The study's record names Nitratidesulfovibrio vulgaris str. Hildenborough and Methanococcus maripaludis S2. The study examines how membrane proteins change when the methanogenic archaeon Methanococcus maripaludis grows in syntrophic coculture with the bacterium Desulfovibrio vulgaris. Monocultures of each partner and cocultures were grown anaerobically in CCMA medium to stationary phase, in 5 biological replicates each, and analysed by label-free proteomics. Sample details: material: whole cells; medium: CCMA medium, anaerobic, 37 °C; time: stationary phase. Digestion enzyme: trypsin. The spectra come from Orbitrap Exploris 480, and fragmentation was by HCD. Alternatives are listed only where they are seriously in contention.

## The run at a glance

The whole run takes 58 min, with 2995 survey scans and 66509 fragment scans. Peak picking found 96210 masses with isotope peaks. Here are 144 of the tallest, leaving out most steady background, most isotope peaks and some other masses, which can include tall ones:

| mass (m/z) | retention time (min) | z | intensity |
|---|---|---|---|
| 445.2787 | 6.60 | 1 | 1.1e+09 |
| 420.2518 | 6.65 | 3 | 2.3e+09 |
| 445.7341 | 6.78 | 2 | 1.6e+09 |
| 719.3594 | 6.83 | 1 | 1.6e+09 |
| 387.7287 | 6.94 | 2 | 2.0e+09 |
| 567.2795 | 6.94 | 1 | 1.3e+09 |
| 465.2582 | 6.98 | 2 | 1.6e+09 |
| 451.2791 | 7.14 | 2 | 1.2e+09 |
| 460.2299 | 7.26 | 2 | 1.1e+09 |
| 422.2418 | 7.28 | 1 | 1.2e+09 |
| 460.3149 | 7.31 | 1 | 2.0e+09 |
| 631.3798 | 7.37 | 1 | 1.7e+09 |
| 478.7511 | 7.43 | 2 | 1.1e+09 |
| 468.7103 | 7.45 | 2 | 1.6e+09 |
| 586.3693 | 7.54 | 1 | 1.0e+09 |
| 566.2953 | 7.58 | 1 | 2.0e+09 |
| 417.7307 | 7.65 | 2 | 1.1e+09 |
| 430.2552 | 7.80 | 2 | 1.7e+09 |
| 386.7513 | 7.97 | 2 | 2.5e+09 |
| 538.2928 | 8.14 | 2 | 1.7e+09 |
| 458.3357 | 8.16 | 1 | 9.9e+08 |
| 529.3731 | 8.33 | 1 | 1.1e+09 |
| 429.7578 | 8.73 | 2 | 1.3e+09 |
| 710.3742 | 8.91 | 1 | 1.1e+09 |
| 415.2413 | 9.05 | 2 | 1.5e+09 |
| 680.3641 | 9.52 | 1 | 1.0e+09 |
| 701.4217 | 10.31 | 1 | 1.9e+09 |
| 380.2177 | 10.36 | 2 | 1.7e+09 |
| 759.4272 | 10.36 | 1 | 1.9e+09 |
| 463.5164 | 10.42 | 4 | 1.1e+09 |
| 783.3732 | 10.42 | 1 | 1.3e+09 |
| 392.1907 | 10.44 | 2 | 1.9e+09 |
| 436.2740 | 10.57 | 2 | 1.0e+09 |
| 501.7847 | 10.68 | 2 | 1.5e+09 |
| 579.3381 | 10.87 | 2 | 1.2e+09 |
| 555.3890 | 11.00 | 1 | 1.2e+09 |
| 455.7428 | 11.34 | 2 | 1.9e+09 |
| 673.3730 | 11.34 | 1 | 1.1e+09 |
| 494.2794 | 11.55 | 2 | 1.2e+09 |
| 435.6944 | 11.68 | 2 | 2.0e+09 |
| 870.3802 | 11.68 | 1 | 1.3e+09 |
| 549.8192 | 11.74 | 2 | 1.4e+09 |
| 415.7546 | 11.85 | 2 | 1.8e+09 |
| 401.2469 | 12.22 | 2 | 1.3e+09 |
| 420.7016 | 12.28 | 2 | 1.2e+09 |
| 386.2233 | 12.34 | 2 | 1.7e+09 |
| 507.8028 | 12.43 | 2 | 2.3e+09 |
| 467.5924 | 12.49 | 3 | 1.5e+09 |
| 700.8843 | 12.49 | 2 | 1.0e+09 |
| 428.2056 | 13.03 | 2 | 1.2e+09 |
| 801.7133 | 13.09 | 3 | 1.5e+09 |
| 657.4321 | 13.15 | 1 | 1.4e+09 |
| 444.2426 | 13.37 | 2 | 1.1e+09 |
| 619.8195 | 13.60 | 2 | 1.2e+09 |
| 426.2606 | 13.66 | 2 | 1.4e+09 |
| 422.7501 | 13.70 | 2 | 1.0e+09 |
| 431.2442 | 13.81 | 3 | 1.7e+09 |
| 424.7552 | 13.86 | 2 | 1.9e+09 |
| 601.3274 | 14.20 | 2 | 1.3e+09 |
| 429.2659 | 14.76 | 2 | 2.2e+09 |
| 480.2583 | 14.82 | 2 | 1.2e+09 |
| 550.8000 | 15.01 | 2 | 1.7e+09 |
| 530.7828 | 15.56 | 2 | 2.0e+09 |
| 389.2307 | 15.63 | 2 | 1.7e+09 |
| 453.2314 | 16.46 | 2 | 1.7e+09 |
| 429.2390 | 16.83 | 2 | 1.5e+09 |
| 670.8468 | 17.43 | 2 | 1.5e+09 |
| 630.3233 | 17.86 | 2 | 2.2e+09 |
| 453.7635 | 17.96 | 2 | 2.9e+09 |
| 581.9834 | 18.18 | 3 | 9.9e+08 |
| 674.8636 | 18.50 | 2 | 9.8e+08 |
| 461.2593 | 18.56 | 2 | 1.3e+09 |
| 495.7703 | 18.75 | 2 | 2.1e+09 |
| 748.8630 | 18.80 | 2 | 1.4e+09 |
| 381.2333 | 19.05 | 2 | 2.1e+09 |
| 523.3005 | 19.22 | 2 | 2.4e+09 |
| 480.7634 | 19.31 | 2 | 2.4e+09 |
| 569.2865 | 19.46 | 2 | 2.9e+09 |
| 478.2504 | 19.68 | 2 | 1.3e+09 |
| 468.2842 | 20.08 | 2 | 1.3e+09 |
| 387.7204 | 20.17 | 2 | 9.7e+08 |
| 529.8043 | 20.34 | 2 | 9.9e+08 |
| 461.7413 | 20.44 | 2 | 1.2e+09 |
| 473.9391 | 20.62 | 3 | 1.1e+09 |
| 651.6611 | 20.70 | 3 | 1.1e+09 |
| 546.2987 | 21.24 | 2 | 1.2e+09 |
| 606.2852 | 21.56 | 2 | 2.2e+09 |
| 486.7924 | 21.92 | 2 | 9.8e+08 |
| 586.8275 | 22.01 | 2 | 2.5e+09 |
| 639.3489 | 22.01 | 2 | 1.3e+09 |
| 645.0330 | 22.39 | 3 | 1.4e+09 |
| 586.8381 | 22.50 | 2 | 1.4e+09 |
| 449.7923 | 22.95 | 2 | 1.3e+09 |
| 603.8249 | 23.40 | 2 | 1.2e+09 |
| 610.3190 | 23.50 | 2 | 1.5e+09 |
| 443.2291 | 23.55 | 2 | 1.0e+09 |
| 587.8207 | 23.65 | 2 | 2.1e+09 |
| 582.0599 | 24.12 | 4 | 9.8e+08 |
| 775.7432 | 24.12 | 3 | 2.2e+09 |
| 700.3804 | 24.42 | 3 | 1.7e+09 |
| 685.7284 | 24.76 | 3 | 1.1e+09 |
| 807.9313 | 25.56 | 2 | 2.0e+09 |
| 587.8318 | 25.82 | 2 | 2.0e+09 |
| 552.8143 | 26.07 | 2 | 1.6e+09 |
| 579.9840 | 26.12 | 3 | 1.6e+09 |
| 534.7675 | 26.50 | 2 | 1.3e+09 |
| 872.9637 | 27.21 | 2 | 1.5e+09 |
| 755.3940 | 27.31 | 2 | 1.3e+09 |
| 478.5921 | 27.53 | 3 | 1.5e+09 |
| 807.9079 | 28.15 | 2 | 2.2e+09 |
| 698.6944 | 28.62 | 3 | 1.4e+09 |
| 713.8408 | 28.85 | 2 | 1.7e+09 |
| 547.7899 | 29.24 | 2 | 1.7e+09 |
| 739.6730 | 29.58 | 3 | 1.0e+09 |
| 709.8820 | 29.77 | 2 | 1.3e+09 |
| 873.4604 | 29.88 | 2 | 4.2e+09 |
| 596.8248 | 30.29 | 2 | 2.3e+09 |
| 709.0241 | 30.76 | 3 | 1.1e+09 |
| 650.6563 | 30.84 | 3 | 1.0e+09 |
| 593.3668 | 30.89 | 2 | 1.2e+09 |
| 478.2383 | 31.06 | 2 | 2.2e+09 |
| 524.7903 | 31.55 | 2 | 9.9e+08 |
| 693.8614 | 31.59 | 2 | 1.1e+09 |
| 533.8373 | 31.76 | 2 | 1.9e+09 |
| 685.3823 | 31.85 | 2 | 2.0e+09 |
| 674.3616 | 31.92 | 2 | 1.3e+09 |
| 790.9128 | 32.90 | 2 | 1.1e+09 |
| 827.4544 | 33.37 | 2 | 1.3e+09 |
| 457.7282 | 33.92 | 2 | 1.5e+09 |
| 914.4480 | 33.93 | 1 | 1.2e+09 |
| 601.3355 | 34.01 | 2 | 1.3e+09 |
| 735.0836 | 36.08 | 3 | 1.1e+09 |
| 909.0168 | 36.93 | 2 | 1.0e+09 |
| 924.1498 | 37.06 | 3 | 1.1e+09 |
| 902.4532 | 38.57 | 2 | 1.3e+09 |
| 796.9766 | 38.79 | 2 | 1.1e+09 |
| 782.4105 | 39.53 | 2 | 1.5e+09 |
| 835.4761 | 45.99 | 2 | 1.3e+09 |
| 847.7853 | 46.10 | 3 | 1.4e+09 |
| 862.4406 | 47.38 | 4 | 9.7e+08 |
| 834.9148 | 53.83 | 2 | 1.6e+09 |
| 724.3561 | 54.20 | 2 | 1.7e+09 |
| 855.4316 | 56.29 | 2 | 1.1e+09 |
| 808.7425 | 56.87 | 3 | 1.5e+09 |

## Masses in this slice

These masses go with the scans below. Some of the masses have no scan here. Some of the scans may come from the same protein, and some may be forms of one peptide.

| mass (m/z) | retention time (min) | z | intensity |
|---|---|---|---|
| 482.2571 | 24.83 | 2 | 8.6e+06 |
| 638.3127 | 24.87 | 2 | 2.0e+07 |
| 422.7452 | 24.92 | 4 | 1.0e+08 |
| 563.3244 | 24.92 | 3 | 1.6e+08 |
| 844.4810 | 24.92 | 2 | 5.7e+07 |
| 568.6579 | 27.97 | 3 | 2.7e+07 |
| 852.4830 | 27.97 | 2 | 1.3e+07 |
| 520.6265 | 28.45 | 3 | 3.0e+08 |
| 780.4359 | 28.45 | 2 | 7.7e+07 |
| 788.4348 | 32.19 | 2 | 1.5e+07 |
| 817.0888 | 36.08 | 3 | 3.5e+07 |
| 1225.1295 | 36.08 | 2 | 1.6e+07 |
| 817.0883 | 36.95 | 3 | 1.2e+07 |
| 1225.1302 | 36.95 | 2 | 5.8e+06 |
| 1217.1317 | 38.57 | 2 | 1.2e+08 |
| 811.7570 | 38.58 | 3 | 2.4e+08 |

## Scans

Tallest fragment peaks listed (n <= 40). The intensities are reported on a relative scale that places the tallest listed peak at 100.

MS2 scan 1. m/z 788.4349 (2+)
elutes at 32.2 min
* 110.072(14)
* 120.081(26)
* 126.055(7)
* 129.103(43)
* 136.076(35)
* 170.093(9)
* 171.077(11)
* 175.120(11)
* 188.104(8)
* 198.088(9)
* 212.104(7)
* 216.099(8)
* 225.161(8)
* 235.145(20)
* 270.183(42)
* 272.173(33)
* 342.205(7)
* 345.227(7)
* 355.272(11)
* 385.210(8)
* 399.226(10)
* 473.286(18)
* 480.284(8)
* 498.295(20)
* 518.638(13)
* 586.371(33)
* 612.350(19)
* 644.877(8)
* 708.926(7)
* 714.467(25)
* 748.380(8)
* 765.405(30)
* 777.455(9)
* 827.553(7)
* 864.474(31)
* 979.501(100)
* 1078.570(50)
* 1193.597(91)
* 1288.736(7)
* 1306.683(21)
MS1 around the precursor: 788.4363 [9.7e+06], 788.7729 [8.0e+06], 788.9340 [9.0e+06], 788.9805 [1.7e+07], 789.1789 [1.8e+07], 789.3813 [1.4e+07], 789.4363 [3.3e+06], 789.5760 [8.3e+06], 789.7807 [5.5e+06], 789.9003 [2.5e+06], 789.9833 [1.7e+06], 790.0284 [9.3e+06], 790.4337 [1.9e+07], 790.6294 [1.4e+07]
Fragment ions: y1+ = 175.120 | y2+ = 272.173 | y6+ = 612.350 | y7+ = 765.405 | y8+ = 864.474 | y9+ = 979.501 | y10+ = 1078.570 | y11+ = 1193.597 | y12+ = 1306.683 | b3+ = 270.183 | b5+ = 498.295 | y7-NH3+ = 748.380 | b5-H2O+ = 480.284 | a2+ = 129.103 | internal LLD = 342.205 | internal GLLD = 399.226 | immonium H = 110.072
Leading candidate: VGLLDVDVH[Oxidation]GPSVPR - good, 90%

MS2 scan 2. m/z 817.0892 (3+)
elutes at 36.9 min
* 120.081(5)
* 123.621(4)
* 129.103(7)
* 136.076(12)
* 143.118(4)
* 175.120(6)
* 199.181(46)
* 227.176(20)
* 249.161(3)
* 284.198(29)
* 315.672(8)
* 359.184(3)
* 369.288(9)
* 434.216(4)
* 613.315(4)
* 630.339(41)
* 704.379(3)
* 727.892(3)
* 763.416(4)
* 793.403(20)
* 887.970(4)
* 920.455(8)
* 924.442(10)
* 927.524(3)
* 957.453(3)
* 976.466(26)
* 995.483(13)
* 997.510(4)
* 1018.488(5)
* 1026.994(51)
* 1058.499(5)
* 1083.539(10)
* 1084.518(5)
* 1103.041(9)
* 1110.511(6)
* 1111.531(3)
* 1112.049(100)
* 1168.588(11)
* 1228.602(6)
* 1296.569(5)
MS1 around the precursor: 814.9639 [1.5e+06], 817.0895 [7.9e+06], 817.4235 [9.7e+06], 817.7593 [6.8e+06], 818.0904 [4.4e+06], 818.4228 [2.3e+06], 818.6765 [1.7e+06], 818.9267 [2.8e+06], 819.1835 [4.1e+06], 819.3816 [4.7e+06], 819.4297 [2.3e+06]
Fragment ions: y1+ = 175.120 | y3+ = 434.216 | y5+ = 630.339 | y5++ = 315.672 | y6+ = 793.403 | y7+ = 924.442 | y8+ = 995.483 | y9+ = 1110.511 | y11+ = 1296.569 | y17++ = 976.466 | y18++ = 1026.994 | y19++ = 1083.539 | y20++ = 1112.049 | y21++ = 1168.588 | b2+ = 227.176 | b3+ = 284.198 | b14++ = 727.892 | b15++ = 763.416 | y2-H2O+ = 359.184 | y5-NH3+ = 613.315 | y18-NH3++ = 1018.488 | y20-H2O++ = 1103.041 | a2+ = 199.181 | immonium Y = 136.076
Leading candidate: LLGLTGTRPMIGEDAMYPVGW[Oxidation]R - firm, 99%

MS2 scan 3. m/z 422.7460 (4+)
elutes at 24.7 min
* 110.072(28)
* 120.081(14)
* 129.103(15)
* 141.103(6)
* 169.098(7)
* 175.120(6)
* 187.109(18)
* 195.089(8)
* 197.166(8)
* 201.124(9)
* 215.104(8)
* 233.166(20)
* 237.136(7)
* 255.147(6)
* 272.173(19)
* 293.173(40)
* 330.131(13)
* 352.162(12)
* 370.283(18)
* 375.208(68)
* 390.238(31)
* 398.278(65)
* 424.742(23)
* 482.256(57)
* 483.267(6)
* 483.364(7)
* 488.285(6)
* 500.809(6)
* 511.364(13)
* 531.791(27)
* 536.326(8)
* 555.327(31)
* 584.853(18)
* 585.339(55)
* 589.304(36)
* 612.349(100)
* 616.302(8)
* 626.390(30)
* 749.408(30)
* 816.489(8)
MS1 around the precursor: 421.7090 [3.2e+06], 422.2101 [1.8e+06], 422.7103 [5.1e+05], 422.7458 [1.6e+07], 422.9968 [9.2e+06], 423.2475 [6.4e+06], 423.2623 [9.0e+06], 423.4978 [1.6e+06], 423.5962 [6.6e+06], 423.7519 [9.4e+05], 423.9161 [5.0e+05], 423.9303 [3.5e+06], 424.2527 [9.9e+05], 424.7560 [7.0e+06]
Compared with scan 1, this peptide measures about 112.10 Da heavier. Recurring here: scan 1's y1+, y2+ and y6+.
Fragment ions: y1+ = 175.120 | y2+ = 272.173 | y5+ = 555.327 | y6+ = 612.349 | y7+ = 749.408 | y7++ = 375.208 | y8++ = 424.742 | y9++ = 482.256 | y10++ = 531.791 | y11++ = 589.304 | b4+ = 398.278 | b5+ = 511.364 | b6+ = 626.390 | y2-NH3+ = 255.147 | a4+ = 370.283 | a5+ = 483.364 | internal SV-H2O = 169.098 | internal SV = 187.109 | internal HG = 195.089 | internal DV = 215.104 | internal VH = 237.136 | internal DVD = 330.131 | internal DVH = 352.162 | immonium H = 110.072
Leading candidate: KVGLLDVDVHGPSVPR - firm, 99%

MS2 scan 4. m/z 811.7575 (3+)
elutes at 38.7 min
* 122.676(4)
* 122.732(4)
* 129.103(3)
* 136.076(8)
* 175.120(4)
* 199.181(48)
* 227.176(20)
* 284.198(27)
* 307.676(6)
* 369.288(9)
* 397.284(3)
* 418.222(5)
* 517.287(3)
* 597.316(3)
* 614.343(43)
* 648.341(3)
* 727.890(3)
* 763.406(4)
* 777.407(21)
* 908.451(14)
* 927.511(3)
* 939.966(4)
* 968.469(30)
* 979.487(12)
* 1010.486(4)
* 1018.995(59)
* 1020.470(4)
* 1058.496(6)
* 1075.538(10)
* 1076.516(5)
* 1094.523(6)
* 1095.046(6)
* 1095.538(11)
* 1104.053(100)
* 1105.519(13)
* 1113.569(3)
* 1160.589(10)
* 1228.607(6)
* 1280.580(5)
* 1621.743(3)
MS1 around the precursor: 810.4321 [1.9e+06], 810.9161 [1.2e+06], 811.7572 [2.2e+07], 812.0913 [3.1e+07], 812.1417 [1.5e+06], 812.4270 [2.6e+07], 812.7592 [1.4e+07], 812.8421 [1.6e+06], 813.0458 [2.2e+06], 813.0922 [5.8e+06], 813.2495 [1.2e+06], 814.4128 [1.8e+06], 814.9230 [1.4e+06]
Relative to scan 2, this peptide measures about 16.00 Da lighter. Recurring here: scan 2's b2+, b3+, b14++, b15++ and y1+. Shifted by that mass, divided by the ion's charge: that scan's y3+ to 418.222, y5+ to 614.343, y5++ to 307.676, y6+ to 777.407, y7+ to 908.451.
Fragment ions: y1+ = 175.120 | y3+ = 418.222 | y4+ = 517.287 | y5+ = 614.343 | y5++ = 307.676 | y6+ = 777.407 | y7+ = 908.451 | y8+ = 979.487 | y9+ = 1094.523 | y11+ = 1280.580 | y14+ = 1621.743 | y16++ = 939.966 | y17++ = 968.469 | y18++ = 1018.995 | y19++ = 1075.538 | y20++ = 1104.053 | y21++ = 1160.589 | b2+ = 227.176 | b3+ = 284.198 | b4+ = 397.284 | b14++ = 727.890 | b15++ = 763.406 | y5-NH3+ = 597.316 | y18-NH3++ = 1010.486 | y20-H2O++ = 1095.046 | y20-NH3++ = 1095.538 | a2+ = 199.181 | a4+ = 369.288 | immonium Y = 136.076
Leading candidate: LLGLTGTRPMIGEDAMYPVGWR - firm, 99%

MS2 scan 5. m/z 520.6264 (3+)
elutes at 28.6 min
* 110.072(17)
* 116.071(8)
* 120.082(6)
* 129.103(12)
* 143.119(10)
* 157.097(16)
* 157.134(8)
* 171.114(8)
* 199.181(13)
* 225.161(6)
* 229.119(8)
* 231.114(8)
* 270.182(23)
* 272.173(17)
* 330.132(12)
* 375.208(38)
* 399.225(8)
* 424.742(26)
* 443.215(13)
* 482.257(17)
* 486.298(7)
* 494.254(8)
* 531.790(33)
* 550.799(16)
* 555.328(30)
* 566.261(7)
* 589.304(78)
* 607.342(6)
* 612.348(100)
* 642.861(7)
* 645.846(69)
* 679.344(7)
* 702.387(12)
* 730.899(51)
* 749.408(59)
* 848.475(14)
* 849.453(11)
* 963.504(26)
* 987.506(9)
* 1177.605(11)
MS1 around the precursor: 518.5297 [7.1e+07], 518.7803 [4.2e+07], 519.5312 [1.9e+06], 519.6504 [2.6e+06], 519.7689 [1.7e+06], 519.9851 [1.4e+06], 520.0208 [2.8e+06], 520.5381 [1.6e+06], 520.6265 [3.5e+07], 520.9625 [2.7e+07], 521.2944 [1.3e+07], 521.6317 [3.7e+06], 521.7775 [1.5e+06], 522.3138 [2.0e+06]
Relative to scan 1, the neutral mass is about 16.00 Da lighter. Recurring here: that scan's b3+, y2+ and y6+. Moved by the same mass: scan 1's y7+ to 749.408, y8+ to 848.475, y9+ to 963.504, y11+ to 1177.605.
Fragment ions: y2+ = 272.173 | y5+ = 555.328 | y6+ = 612.348 | y7+ = 749.408 | y7++ = 375.208 | y8+ = 848.475 | y8++ = 424.742 | y9+ = 963.504 | y9++ = 482.257 | y10++ = 531.790 | y11+ = 1177.605 | y11++ = 589.304 | y12++ = 645.846 | y13++ = 702.387 | y14++ = 730.899 | b2+ = 157.097 | b3+ = 270.182 | a2+ = 129.103 | internal GL-CO = 143.119 | internal GL = 171.114 | internal LD = 229.119 | internal DVD = 330.132 | internal GLLD = 399.225 | internal LDVD = 443.215 | immonium H = 110.072
Leading candidate: VGLLDVDVHGPSVPR - firm, 99%

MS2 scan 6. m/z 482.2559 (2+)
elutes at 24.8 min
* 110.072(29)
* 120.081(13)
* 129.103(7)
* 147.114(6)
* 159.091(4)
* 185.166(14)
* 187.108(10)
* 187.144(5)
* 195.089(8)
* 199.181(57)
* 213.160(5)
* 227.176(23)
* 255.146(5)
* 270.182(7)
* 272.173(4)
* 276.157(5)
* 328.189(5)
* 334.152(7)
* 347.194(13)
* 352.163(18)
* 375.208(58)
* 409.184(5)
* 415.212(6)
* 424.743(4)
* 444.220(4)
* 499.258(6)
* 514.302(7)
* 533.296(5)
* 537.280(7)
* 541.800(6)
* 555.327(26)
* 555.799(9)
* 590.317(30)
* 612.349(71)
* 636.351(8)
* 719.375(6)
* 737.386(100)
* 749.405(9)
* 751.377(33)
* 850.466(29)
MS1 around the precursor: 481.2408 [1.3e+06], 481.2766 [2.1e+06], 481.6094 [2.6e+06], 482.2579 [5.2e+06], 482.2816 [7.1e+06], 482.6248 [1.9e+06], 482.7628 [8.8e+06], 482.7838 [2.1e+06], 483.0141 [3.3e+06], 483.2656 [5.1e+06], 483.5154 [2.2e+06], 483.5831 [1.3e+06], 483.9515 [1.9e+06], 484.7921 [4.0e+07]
Compared with scan 5, the neutral mass is about 596.36 Da lighter. Shared peaks include that scan's y2+, y5+, y6+, y7+, y7++ and y8++.
Fragment ions: y2+ = 272.173 | y5+ = 555.327 | y6+ = 612.349 | y7+ = 749.405 | y7++ = 375.208 | y8++ = 424.743 | b3+ = 352.163 | b4+ = 409.184 | y2-NH3+ = 255.146 | b3-H2O+ = 334.152 | a2+ = 187.108 | immonium H = 110.072
Leading candidate: DVHGPSVPR - firm, 99%

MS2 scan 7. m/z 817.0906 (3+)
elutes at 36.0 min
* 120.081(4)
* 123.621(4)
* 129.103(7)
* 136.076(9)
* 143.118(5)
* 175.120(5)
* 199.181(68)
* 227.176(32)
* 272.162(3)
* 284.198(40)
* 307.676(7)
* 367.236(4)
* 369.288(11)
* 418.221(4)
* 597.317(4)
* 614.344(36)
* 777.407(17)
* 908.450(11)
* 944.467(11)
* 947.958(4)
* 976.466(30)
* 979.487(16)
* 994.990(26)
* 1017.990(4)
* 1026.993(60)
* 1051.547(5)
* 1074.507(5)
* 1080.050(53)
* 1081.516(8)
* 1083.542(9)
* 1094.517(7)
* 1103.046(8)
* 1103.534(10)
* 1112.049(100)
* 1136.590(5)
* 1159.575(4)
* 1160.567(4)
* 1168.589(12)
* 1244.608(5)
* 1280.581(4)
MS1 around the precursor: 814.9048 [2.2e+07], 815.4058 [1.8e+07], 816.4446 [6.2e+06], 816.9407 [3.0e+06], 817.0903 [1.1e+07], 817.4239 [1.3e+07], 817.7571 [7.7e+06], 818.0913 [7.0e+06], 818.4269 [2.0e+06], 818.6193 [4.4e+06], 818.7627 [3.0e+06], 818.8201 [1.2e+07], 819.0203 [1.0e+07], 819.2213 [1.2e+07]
The same precursor as scan 2. A modification may sit on another residue here, which would move the fragments between the two sites. Shared peaks include scan 2's b2+, b3+, y1+, y17++, y18++, y19++, y20++ and y21++.
Fragment ions: y1+ = 175.120 | y3+ = 418.221 | y5+ = 614.344 | y5++ = 307.676 | y6+ = 777.407 | y7+ = 908.450 | y8+ = 979.487 | y9+ = 1094.517 | y11+ = 1280.581 | y16++ = 947.958 | y17++ = 976.466 | y18++ = 1026.993 | y19++ = 1083.542 | y20++ = 1112.049 | y21++ = 1168.589 | b2+ = 227.176 | b3+ = 284.198 | y5-NH3+ = 597.317 | y17-CH4SO++ = 944.467 | y18-CH4SO++ = 994.990 | y18-H2O++ = 1017.990 | y20-CH4SO++ = 1080.050 | y20-H2O++ = 1103.046 | y20-NH3++ = 1103.534 | y21-CH4SO++ = 1136.590 | y21-H2O++ = 1159.575 | a2+ = 199.181 | internal GLT = 272.162 | immonium Y = 136.076
Leading candidate: LLGLTGTRPM[Oxidation]IGEDAMYPVGWR - firm, 99%

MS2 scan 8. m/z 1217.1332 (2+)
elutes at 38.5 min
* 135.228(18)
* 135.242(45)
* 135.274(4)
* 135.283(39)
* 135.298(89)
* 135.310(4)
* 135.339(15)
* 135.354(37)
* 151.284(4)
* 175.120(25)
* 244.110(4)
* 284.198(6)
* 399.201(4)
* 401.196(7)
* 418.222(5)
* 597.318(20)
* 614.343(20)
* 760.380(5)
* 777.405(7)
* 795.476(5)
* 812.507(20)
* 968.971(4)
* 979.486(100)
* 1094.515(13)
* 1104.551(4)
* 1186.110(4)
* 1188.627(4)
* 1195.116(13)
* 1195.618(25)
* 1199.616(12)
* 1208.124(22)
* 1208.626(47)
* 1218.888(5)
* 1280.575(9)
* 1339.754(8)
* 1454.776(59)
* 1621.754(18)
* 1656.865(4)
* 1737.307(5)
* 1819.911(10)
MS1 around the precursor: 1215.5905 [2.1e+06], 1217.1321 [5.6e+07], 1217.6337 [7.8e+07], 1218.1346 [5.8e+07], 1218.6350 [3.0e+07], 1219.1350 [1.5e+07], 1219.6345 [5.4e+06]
The same neutral mass as scan 4, at another charge and at about the same time. The peaks in common include scan 4's y1+, y3+, y5+, y6+, y8+, y9+, y11+ and y14+.
Fragment ions: y1+ = 175.120 | y3+ = 418.222 | y5+ = 614.343 | y6+ = 777.405 | y8+ = 979.486 | y9+ = 1094.515 | y11+ = 1280.575 | y14+ = 1621.754 | b3+ = 284.198 | b8+ = 812.507 | b13+ = 1339.754 | b14+ = 1454.776 | b16+ = 1656.865 | b17+ = 1819.911 | y3-NH3+ = 401.196 | y5-NH3+ = 597.318 | y6-NH3+ = 760.380 | b8-NH3+ = 795.476 | prec-H2O++ = 1208.124 | prec-NH3++ = 1208.626 | internal GW = 244.110
Leading candidate: LLGLTGTRPMIGEDAMYPVGWR - good, 90%

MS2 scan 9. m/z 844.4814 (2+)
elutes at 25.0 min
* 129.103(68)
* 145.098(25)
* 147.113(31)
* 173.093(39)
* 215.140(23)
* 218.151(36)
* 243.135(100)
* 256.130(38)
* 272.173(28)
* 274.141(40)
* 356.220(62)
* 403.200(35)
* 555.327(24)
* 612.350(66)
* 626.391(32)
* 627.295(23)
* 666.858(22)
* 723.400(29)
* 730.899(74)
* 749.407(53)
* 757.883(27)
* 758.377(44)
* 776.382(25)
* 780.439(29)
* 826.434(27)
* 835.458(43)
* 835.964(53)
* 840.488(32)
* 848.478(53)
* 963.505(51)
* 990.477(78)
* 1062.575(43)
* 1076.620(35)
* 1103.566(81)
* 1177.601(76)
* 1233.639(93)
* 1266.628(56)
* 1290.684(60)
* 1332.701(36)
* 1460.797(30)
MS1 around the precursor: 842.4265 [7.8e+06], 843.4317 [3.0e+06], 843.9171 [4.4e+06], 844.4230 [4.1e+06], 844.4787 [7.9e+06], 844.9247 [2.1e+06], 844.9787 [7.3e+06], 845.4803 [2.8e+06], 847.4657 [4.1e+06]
The same neutral mass as scan 3, in a different charge state and at about the same time. Recurring here: scan 3's b6+, y2+, y5+, y6+ and y7+.
Fragment ions: y2+ = 272.173 | y5+ = 555.327 | y6+ = 612.350 | y7+ = 749.407 | y8+ = 848.478 | y9+ = 963.505 | y10+ = 1062.575 | y11+ = 1177.601 | y12+ = 1290.684 | y14+ = 1460.797 | y14++ = 730.899 | y15++ = 780.439 | b6+ = 626.391 | b8+ = 840.488 | b10+ = 1076.620 | prec-NH3++ = 835.964
Leading candidate: KVGLLDVDVHGPSVPR - firm, 99%

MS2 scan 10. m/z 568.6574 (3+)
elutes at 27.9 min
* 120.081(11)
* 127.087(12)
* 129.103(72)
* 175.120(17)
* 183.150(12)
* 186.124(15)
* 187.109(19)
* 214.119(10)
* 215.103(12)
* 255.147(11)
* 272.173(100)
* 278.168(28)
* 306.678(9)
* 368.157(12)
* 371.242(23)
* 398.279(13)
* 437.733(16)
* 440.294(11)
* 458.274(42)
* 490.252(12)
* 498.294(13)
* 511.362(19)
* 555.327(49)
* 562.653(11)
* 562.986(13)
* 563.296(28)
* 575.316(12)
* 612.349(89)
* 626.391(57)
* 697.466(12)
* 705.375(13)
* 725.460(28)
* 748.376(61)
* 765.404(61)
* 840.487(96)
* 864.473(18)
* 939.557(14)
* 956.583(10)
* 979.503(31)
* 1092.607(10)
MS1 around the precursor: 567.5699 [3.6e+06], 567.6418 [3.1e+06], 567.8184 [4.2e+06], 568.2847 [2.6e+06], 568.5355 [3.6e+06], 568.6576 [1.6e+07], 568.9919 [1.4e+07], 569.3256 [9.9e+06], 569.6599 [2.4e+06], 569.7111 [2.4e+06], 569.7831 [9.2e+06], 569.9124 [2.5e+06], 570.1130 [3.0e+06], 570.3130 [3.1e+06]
Against scan 3, the neutral mass is about 16.00 Da heavier. Recurring here: that scan's b4+, b5+, b6+, y1+, y2+, y5+ and y6+. Shifted by that mass, divided by the ion's charge: that scan's y7+ to 765.404, y9++ to 490.252.
Fragment ions: y1+ = 175.120 | y2+ = 272.173 | y3+ = 371.242 | y3++ = 186.124 | y4+ = 458.274 | y5+ = 555.327 | y5++ = 278.168 | y6+ = 612.349 | y6++ = 306.678 | y7+ = 765.404 | y8+ = 864.473 | y9+ = 979.503 | y9++ = 490.252 | b4+ = 398.279 | b5+ = 511.362 | b6+ = 626.391 | b7+ = 725.460 | b8+ = 840.487 | b9+ = 939.557 | b10+ = 1092.607 | b11++ = 575.316 | y2-NH3+ = 255.147 | y7-NH3+ = 748.376 | a7+ = 697.466 | prec-H2O+++ = 562.653 | prec-NH3+++ = 562.986 | internal SV = 187.109 | internal DV = 215.103 | internal DVH[Oxidation] = 368.157
Leading candidate: KVGLLDVDVH[Oxidation]GPSVPR - good, 90%

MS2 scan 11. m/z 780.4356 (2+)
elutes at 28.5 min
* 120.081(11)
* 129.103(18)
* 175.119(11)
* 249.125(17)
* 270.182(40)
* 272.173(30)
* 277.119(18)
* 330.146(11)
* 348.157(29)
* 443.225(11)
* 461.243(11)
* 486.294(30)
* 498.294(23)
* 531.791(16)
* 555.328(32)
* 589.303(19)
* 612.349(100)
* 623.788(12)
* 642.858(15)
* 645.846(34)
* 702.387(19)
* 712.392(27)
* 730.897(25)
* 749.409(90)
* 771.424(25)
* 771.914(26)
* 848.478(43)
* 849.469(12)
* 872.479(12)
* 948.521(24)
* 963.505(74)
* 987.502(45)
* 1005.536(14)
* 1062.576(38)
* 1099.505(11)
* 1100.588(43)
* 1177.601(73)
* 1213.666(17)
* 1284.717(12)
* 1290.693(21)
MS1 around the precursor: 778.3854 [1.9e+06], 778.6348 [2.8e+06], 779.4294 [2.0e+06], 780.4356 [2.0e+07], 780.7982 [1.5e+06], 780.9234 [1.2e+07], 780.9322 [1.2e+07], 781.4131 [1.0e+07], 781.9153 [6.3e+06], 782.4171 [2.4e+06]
The same neutral mass as scan 5, at another charge and at about the same time. Shared peaks include scan 5's y8+, y9+, y10++, y11+, y11++, y12++, y13++ and y14++.
Fragment ions: y1+ = 175.119 | y2+ = 272.173 | y5+ = 555.328 | y6+ = 612.349 | y7+ = 749.409 | y8+ = 848.478 | y9+ = 963.505 | y10+ = 1062.576 | y10++ = 531.791 | y11+ = 1177.601 | y11++ = 589.303 | y12+ = 1290.693 | y12++ = 645.846 | y13++ = 702.387 | y14++ = 730.897 | b3+ = 270.182 | b5+ = 498.294 | b7+ = 712.392 | b9+ = 948.521 | b10+ = 1005.536 | a2+ = 129.103 | prec-H2O++ = 771.424 | prec-NH3++ = 771.914
Leading candidate: VGLLDVDVHGPSVPR - firm, 99%
Likely also present: EFALLDEEKPLEK [z=2] - b2+ = 277.119 | b3+ = 348.157 | b4+ = 461.243 | y4+ = 486.294 | y7+ = 872.479 | y8+ = 987.502 | y9+ = 1100.588 | y10+ = 1213.666 | y11+ = 1284.717

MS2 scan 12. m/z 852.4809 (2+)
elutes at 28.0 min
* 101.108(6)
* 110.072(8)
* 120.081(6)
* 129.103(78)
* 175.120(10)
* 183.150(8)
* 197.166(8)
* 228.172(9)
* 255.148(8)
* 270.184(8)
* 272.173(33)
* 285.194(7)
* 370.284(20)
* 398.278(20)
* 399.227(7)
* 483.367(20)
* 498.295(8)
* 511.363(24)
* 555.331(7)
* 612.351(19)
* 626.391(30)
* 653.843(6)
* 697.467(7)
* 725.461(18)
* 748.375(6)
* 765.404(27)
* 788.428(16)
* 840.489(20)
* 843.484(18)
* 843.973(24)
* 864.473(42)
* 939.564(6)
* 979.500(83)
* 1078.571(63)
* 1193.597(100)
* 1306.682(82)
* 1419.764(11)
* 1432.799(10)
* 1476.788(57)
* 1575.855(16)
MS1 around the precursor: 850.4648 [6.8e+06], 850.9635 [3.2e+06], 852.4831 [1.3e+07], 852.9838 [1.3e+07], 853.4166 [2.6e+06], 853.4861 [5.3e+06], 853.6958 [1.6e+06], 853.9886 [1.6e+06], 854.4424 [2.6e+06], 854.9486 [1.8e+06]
Same neutral mass as scan 10, in a different charge state and at about the same time. Shared peaks include that scan's b9+, y1+, y2+, y5+, y6+, y7+, y8+ and y9+.
Fragment ions: y1+ = 175.120 | y2+ = 272.173 | y5+ = 555.331 | y6+ = 612.351 | y7+ = 765.404 | y8+ = 864.473 | y9+ = 979.500 | y10+ = 1078.571 | y11+ = 1193.597 | y12+ = 1306.682 | y12++ = 653.843 | y13+ = 1419.764 | y14+ = 1476.788 | y15+ = 1575.855 | y15++ = 788.428 | b2+ = 228.172 | b3+ = 285.194 | b4+ = 398.278 | b5+ = 511.363 | b6+ = 626.391 | b7+ = 725.461 | b8+ = 840.489 | b9+ = 939.564 | b14+ = 1432.799 | y2-NH3+ = 255.148 | y7-NH3+ = 748.375 | a1+ = 101.108 | a4+ = 370.284 | a5+ = 483.367 | a7+ = 697.467 | prec-NH3++ = 843.973 | internal VGL = 270.184 | internal GLLD = 399.227 | immonium H = 110.072
Leading candidate: KVGLLDVDVH[Oxidation]GPSVPR - good, 90%

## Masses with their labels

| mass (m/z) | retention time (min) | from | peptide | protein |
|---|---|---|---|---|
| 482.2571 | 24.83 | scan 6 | DVHGPSVPR | Iron-sulfur cluster carrier protein (Q72A88) |
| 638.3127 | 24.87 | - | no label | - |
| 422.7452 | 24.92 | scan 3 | KVGLLDVDVHGPSVPR | Iron-sulfur cluster carrier protein (Q72A88) |
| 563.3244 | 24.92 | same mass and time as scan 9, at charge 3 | KVGLLDVDVHGPSVPR | Iron-sulfur cluster carrier protein (Q72A88) |
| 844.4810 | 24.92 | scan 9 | KVGLLDVDVHGPSVPR | Iron-sulfur cluster carrier protein (Q72A88) |
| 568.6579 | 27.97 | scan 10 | KVGLLDVDVH[Oxidation]GPSVPR | Iron-sulfur cluster carrier protein (Q72A88) |
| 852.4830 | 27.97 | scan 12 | KVGLLDVDVH[Oxidation]GPSVPR | Iron-sulfur cluster carrier protein (Q72A88) |
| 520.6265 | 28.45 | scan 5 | VGLLDVDVHGPSVPR | Iron-sulfur cluster carrier protein (Q72A88) |
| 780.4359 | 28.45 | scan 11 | VGLLDVDVHGPSVPR | Iron-sulfur cluster carrier protein (Q72A88) |
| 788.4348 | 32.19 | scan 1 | VGLLDVDVH[Oxidation]GPSVPR | Iron-sulfur cluster carrier protein (Q72A88) |
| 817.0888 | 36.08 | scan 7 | LLGLTGTRPM[Oxidation]IGEDAMYPVGWR | Iron-sulfur cluster carrier protein (Q72A88) |
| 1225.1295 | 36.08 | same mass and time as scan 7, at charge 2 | LLGLTGTRPM[Oxidation]IGEDAMYPVGWR | Iron-sulfur cluster carrier protein (Q72A88) |
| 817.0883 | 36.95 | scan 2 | LLGLTGTRPMIGEDAMYPVGW[Oxidation]R | Iron-sulfur cluster carrier protein (Q72A88) |
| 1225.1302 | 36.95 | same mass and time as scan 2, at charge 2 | LLGLTGTRPMIGEDAMYPVGW[Oxidation]R | Iron-sulfur cluster carrier protein (Q72A88) |
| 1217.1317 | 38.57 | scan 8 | LLGLTGTRPMIGEDAMYPVGWR | Iron-sulfur cluster carrier protein (Q72A88) |
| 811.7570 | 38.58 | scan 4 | LLGLTGTRPMIGEDAMYPVGWR | Iron-sulfur cluster carrier protein (Q72A88) |

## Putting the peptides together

- Scans 1, 2, 3, 4, 5, 6, 7, 8, 9, 10, 11 and 12: 4 peptides of Iron-sulfur cluster carrier protein (DVU_2109, Q72A88, Nitratidesulfovibrio vulgaris). These scans cover residues 106-143 of its 487 residues.